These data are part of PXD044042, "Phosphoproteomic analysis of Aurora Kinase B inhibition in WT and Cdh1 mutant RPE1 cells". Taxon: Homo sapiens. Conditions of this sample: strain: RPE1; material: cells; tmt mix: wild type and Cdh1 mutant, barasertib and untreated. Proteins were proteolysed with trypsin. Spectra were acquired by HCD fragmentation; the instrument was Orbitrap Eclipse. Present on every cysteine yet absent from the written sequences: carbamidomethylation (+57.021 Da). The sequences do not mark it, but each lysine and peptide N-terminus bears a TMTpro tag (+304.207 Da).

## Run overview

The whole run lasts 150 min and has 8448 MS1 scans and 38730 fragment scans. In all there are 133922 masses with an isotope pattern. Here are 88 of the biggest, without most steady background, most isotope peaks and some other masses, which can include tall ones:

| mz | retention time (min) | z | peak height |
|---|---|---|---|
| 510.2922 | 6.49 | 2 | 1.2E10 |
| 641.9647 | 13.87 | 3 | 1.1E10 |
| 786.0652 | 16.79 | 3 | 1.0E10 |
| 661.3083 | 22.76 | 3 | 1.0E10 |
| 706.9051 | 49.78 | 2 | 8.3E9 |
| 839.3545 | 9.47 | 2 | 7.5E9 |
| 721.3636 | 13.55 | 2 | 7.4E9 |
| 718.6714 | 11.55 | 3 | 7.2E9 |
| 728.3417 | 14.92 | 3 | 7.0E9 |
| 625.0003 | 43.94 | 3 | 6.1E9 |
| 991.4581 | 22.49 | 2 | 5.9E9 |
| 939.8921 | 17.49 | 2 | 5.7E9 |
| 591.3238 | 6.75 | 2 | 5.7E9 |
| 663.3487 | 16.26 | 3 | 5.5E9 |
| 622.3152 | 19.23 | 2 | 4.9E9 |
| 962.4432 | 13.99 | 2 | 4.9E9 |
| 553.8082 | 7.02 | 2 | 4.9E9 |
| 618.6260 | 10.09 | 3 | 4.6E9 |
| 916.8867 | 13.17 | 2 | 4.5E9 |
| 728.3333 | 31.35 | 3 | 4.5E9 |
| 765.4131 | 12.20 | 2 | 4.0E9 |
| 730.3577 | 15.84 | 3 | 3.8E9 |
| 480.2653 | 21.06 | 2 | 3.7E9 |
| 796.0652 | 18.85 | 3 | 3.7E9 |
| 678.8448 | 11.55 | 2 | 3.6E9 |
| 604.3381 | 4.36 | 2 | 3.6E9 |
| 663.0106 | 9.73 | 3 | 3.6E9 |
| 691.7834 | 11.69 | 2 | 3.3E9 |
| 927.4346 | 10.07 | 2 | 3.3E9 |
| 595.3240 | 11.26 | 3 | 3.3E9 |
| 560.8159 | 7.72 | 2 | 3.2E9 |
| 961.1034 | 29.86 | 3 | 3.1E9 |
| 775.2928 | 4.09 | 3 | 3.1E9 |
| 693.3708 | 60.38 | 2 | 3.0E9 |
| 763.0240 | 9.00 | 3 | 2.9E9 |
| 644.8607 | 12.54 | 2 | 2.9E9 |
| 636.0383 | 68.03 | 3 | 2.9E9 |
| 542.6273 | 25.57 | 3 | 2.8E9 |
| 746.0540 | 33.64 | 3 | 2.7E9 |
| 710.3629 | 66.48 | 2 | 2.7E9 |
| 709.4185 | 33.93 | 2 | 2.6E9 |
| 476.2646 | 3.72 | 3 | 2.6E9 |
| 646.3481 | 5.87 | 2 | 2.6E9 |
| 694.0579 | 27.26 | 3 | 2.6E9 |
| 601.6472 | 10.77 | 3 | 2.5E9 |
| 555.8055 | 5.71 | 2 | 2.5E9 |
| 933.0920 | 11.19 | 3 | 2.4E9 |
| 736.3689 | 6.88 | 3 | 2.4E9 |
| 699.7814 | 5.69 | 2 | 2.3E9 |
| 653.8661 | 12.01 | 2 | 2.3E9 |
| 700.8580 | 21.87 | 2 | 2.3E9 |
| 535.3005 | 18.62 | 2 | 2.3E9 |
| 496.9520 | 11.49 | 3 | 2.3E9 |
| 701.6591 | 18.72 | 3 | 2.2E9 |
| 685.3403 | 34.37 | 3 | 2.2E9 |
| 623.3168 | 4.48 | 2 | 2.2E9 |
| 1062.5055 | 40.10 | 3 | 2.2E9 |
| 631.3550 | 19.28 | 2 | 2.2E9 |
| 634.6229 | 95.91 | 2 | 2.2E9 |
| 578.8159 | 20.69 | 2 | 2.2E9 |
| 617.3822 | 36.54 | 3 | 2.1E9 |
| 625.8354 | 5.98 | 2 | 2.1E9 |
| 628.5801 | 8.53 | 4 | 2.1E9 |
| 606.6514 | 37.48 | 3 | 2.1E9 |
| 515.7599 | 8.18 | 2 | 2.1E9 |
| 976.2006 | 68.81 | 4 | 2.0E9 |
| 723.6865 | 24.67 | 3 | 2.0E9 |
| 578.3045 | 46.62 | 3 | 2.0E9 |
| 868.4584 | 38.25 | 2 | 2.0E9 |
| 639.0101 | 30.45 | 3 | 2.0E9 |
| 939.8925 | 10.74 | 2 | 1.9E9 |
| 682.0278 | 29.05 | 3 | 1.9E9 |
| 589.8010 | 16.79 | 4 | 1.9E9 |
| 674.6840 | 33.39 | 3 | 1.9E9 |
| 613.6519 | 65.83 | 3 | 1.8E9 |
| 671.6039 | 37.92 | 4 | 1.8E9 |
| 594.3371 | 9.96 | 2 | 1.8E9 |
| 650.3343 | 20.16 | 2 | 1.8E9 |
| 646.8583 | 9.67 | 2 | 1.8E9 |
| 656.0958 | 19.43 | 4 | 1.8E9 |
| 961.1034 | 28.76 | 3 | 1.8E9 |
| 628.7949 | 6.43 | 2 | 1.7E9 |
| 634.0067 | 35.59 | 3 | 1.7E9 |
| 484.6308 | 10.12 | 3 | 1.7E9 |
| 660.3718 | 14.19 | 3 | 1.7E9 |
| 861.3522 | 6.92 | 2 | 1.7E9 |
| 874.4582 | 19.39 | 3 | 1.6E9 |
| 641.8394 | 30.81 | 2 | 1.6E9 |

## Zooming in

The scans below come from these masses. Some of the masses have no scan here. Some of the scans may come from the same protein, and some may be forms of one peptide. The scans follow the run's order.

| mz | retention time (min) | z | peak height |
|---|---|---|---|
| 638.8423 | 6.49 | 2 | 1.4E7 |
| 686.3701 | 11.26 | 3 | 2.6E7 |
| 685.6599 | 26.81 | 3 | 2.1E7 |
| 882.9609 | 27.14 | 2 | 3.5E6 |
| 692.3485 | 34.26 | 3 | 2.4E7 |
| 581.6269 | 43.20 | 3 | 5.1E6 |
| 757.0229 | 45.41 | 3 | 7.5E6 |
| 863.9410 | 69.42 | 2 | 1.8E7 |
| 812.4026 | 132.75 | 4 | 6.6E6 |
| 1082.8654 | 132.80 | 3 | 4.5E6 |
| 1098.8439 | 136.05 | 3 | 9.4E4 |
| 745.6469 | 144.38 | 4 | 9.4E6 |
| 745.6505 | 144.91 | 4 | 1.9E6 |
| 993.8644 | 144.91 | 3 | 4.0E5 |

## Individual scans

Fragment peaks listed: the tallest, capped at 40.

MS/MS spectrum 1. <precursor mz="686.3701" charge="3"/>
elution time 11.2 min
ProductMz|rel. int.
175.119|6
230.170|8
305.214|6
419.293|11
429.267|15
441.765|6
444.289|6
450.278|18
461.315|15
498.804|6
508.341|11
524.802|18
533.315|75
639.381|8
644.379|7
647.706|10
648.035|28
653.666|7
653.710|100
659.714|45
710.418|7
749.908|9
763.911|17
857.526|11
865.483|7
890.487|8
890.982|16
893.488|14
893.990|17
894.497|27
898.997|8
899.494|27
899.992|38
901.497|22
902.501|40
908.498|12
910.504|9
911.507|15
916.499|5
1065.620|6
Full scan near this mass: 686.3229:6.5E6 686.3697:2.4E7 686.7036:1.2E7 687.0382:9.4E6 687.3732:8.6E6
Likeliest peptide: RPAGGRPS(+79.97)PSAMGK
How sure: high
Lower-ranked matches: none
Peak assignments:
508.341	y2 +GK
639.381	y3 +M
710.418	y4 +A
894.497	y6 +PS
461.315	b1 +R
450.278	b6(2+)
498.804	b7(2+) +P
749.908	y13-98(2+)
441.765	b6-17(2+)
1065.620	b8-98
533.315	b8-98(2+)
653.710	precursor-98(3+)
305.214	cleaved tag

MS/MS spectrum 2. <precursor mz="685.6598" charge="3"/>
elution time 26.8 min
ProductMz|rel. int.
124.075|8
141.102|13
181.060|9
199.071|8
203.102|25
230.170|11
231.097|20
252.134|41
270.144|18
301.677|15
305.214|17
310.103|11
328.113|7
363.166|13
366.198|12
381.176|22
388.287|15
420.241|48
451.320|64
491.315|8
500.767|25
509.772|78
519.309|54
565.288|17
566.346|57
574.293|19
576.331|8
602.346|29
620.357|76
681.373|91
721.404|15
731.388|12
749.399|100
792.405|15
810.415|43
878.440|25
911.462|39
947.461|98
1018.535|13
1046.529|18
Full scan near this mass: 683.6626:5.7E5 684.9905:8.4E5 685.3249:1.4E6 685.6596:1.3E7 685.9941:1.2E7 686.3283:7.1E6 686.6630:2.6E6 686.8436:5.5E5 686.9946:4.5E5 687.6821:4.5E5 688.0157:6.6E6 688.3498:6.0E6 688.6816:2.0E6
Likeliest peptide: DVTEES(+79.97)VTEDDK
How sure: high
Lower-ranked matches: none
Peak assignments:
451.320	y1 +K
566.346	y2 +D
681.373	y3 +D
810.415	y4 +E
911.462	y5 +T
420.241	b1 +D
519.309	b2 +V
620.357	b3 +T
749.399	b4 +E
878.440	b5 +E
792.405	y4-18
602.346	b3-18
731.388	b4-18
947.461	b6-98
1046.529	b7-98
491.315	a2
721.404	a4
203.102	TE-28 internal
231.097	TE internal
305.214	cleaved tag

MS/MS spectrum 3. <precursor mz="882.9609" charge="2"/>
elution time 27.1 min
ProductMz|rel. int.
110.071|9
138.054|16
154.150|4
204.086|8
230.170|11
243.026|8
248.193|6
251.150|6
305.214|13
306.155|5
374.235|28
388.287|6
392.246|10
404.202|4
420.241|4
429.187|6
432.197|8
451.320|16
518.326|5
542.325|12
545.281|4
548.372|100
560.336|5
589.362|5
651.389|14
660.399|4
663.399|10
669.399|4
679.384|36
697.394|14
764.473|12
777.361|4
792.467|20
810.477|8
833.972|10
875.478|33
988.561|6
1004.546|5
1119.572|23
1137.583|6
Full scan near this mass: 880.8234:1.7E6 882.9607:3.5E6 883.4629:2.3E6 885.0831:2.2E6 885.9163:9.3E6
Likeliest peptide: S(+79.97)PAHLPDDPK
How sure: high
Lower-ranked matches: none
Peak assignments:
451.320	y1 +K
548.372	y2 +P
663.399	y3 +D
875.478	y5 +PD
988.561	y6 +L
777.361	b4
542.325	b3-98
679.384	b4-98
792.467	b5-98
1004.546	b7-98
1119.572	b8-98
833.972	precursor-98(2+)
251.150	HL internal
306.155	PAH internal
110.071	immonium H
305.214	cleaved tag

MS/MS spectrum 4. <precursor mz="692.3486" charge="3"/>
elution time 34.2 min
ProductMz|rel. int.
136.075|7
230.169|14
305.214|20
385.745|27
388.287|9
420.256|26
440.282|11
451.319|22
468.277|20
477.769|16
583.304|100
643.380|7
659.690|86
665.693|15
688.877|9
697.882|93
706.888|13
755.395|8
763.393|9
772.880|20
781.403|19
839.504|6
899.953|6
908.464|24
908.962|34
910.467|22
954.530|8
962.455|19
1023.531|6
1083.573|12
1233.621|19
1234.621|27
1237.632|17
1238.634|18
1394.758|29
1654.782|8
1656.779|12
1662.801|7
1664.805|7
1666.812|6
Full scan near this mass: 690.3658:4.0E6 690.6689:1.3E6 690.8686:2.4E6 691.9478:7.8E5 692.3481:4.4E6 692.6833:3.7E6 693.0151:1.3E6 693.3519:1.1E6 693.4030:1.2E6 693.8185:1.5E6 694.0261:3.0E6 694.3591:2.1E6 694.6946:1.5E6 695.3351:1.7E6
Likeliest peptide: YDPTIEDS(+79.97)YRK
How sure: high
Lower-ranked matches: none
Peak assignments:
451.319	y1 +K
385.745	y3(2+) +YR
468.277	b1 +Y
583.304	b2 +D
781.403	b4 +PT
1023.531	b6 +IE
839.504	y4-98
420.256	y4-98(2+)
954.530	y5-98
477.769	y5-98(2+)
1083.573	y6-98
1394.758	y9-98
697.882	y9-98(2+)
755.395	y10-98(2+)
763.393	b4-18
440.282	a1
659.690	precursor-98(3+)
136.075	immonium Y
305.214	cleaved tag

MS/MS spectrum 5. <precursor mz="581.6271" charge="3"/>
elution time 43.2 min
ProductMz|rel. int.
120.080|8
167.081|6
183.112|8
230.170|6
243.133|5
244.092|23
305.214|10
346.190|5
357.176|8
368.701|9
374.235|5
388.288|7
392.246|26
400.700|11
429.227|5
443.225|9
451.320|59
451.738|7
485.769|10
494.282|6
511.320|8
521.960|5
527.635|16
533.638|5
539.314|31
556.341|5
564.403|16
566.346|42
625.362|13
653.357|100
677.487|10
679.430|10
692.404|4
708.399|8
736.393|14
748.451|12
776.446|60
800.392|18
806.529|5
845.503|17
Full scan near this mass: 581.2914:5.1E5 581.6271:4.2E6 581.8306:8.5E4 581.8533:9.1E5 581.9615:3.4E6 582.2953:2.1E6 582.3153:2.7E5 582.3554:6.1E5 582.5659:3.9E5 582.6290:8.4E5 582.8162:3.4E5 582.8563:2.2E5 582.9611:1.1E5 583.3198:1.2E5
Likeliest peptide: SFNM(+15.99)PS(+79.97)LDK
How sure: high
Lower-ranked matches: none
Peak assignments:
451.320	y1 +K
566.346	y2 +D
679.430	y3 +L
392.246	b1 +S
539.314	b2 +F
653.357	b3 +N
800.392	b4 +M(+15.99)
748.451	y4-98
845.503	y5-98
736.393	b4-64
511.320	a2
625.362	a3
120.080	immonium F
305.214	cleaved tag

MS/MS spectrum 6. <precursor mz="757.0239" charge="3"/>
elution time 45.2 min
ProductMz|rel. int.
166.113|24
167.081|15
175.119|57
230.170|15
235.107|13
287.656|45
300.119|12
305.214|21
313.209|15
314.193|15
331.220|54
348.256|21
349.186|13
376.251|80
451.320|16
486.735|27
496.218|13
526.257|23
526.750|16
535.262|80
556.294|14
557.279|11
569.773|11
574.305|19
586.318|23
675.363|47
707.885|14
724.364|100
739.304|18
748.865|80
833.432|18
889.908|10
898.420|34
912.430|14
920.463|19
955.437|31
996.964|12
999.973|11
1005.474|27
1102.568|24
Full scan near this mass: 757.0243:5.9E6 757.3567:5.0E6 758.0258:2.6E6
Likeliest peptide: APSDTGSLS(+79.97)PPWDQDRR
How sure: high
Lower-ranked matches: none
Peak assignments:
175.119	y1 +R
331.220	y2 +R
166.113	y2(2+)
574.305	y4 +QD
287.656	y4(2+)
486.735	y7(2+) +PWD
535.262	y8(2+) +P
376.251	b1 +A
675.363	b4 +PSD
833.432	b6 +TG
920.463	b7 +S
313.209	y2-18
314.193	y2-17
556.294	y4-18
557.279	y4-17
955.437	y7-17
526.257	y8-18(2+)
526.750	y8-17(2+)
569.773	y9-98(2+)
748.865	y13-98(2+)
898.420	y16-98(2+)
1102.568	b9-98
348.256	a1
724.364	precursor-98(3+)
300.119	PSD internal
496.218	PPWD internal
739.304	PPWDQD internal
305.214	cleaved tag

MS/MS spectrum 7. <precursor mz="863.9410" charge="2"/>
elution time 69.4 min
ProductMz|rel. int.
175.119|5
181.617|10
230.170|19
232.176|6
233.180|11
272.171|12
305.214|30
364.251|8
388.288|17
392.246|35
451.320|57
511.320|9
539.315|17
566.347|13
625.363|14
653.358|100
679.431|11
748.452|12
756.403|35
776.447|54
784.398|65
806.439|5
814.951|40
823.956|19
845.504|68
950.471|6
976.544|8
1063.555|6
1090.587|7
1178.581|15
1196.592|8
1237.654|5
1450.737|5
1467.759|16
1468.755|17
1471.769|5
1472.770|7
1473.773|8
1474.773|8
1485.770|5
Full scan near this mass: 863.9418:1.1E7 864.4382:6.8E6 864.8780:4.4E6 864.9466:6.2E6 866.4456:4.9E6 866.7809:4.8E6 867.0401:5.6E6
Relative to scan 5, the neutral mass is about 15.99 Da lighter. The peaks in common include that scan's b1, b2, b3, y1, y2 and y3. Moved by the same mass: scan 5's b4 to 784.398.
Likeliest peptide: SFNMPS(+79.97)LDK
How sure: high
Lower-ranked matches: none
Peak assignments:
451.320	y1 +K
566.347	y2 +D
679.431	y3 +L
392.246	b1 +S
539.315	b2 +F
653.358	b3 +N
784.398	b4 +M
748.452	y4-98
845.504	y5-98
976.544	y6-98
1090.587	y7-98
1237.654	y8-98
950.471	b6-98
1063.555	b7-98
1178.581	b8-98
364.251	a1
511.320	a2
625.363	a3
756.403	a4
814.951	precursor-98(2+)
305.214	cleaved tag

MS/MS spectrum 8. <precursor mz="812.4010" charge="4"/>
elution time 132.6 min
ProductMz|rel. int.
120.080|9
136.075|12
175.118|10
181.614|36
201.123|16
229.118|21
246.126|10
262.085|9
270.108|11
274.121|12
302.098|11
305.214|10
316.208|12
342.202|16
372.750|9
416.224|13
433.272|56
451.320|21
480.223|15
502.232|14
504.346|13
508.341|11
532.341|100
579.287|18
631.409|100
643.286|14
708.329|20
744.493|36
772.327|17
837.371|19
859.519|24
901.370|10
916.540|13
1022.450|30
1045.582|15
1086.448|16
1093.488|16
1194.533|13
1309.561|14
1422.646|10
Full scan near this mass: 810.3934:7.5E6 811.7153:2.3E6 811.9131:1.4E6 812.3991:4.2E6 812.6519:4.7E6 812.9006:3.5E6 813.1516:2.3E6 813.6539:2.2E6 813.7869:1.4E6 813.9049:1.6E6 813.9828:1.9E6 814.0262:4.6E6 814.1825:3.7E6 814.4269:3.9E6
Likeliest peptide: QVVIDGETCLLDILDTAGQEEYSAM(+15.99)R
How sure: high
Lower-ranked matches: none
Peak assignments:
175.118	y1 +R
480.223	y4 +SAM(+15.99)
643.286	y5 +Y
772.327	y6 +E
901.370	y7 +E
1086.448	y9 +GQ
1194.533	y21(2+)
433.272	b1 +Q
532.341	b2 +V
631.409	b3 +V
744.493	b4 +I
859.519	b5 +D
916.540	b6 +G
1045.582	b7 +E
416.224	y4-64
579.287	y5-64
708.329	y6-64
837.371	y7-64
1022.450	y9-64
1093.488	y10-64
1309.561	y12-64
1422.646	y13-64
504.346	a2
201.123	ID-28 internal
229.118	ID internal
246.126	CL-28 internal
262.085	TC internal
274.121	CL internal
302.098	DGE internal
342.202	LLD internal
502.232	CLLD internal
136.075	immonium Y
305.214	cleaved tag

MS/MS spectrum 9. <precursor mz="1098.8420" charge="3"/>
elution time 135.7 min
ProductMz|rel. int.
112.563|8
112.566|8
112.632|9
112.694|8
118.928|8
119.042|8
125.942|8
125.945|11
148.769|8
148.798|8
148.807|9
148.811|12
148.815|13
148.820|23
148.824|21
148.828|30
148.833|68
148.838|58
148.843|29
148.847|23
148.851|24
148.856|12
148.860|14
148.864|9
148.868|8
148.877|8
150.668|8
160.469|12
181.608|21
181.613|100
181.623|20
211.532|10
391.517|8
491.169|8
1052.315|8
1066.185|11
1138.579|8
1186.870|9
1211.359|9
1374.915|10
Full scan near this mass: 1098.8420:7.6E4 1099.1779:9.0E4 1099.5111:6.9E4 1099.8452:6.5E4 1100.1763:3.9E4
Likeliest peptide: no reliable match

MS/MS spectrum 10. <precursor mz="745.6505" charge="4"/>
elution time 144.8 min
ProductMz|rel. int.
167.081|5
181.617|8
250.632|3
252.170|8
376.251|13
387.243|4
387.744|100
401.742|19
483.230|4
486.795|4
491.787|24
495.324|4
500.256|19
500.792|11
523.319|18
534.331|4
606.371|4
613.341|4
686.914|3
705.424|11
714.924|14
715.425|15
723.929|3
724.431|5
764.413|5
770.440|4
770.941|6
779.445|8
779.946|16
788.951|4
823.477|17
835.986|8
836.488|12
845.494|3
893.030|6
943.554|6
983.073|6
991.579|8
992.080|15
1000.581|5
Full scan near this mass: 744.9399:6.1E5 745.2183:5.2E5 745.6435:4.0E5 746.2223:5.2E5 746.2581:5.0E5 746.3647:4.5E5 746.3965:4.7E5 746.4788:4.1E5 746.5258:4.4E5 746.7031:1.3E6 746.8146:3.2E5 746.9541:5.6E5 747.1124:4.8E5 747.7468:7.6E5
Likeliest peptide: AFLS(+79.97)PPTLLEGPLRLS(+79.97)PLLPGGGGR
How sure: fairly high
Lower-ranked matches: none
Peak assignments:
500.256	y6
250.632	y6(2+)
613.341	y7 +L
823.477	y9 +PL
376.251	b1 +A
523.319	b2 +F
483.230	y6-17
714.924	y15-98(2+)
779.445	y16-98(2+)
835.986	y17-98(2+)
991.579	y20-98(2+)
705.424	b4-98
1000.581	b7-98
495.324	a2
715.425	y15-98(2+)+i
836.488	y17-98(2+)+i
992.080	y20-98(2+)+i

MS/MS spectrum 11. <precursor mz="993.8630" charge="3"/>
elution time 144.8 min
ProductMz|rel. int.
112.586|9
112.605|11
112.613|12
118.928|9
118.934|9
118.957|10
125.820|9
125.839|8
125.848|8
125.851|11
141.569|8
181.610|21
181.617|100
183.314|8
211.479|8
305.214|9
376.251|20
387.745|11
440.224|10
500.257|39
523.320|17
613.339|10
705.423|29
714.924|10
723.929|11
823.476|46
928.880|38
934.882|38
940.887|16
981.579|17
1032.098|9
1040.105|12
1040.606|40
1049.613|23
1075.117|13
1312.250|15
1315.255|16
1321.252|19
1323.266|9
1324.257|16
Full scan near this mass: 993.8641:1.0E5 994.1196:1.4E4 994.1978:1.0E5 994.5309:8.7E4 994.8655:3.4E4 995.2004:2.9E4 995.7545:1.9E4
Same neutral mass as scan 10, in a different charge state and at about the same time. The peaks in common include scan 10's b1, b2, y6, y7 and y9.
Likeliest peptide: AFLS(+79.97)PPTLLEGPLRLS(+79.97)PLLPGGGGR
How sure: fairly high
Lower-ranked matches: none
Peak assignments:
500.257	y6
613.339	y7 +L
823.476	y9 +PL
376.251	b1 +A
523.320	b2 +F
714.924	y15-98(2+)
1040.105	y21-98(2+)
705.423	b4-98
305.214	cleaved tag

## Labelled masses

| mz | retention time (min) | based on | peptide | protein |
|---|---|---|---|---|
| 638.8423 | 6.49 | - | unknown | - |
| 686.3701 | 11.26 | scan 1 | RPAGGRPS(+79.97)PSAMGK | LARP4B |
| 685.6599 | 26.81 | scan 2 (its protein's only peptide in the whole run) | DVTEES(+79.97)VTEDDK | OCC1 (rests on one peptide) |
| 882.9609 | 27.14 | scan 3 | S(+79.97)PAHLPDDPK | LARP4B |
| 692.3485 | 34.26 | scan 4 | YDPTIEDS(+79.97)YRK | HRAS (or a close relative) |
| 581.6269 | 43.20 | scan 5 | SFNM(+15.99)PS(+79.97)LDK | MIA2 (or a close relative) |
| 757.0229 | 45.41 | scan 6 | APSDTGSLS(+79.97)PPWDQDRR | MIA2 |
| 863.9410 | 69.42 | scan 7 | SFNMPS(+79.97)LDK | MIA2 (or a close relative) |
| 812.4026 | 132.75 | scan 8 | QVVIDGETCLLDILDTAGQEEYSAM(+15.99)R | HRAS (or a close relative) |
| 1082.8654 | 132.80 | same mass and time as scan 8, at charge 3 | QVVIDGETCLLDILDTAGQEEYSAM(+15.99)R | HRAS (or a close relative) |
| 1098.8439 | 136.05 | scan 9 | unknown | - |
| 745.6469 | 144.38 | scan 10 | AFLS(+79.97)PPTLLEGPLRLS(+79.97)PLLPGGGGR | MIA2 |
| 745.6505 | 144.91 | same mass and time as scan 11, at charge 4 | AFLS(+79.97)PPTLLEGPLRLS(+79.97)PLLPGGGGR | MIA2 |
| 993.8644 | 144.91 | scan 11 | AFLS(+79.97)PPTLLEGPLRLS(+79.97)PLLPGGGGR | MIA2 |

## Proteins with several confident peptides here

- Scans 1 and 3: 2 peptides of La-related protein 4B (LARP4B, Q92615). These scans cover residues 601-610 and 711-724 of its 738 residues.
- Scans 4 and 8: 2 peptides of GTPase HRas (HRAS, P01112). These scans cover residues 32-68 of its 189 residues. Each could also come from a close relative.
- Scans 5, 6, 7, 10 and 11: 3 peptides of Melanoma inhibitory activity protein 2 (MIA2, Q96PC5). These scans cover residues 1141-1165, 1196-1212 and 1250-1258 of its 1412 residues. 1 of the peptides could also come from a close relative.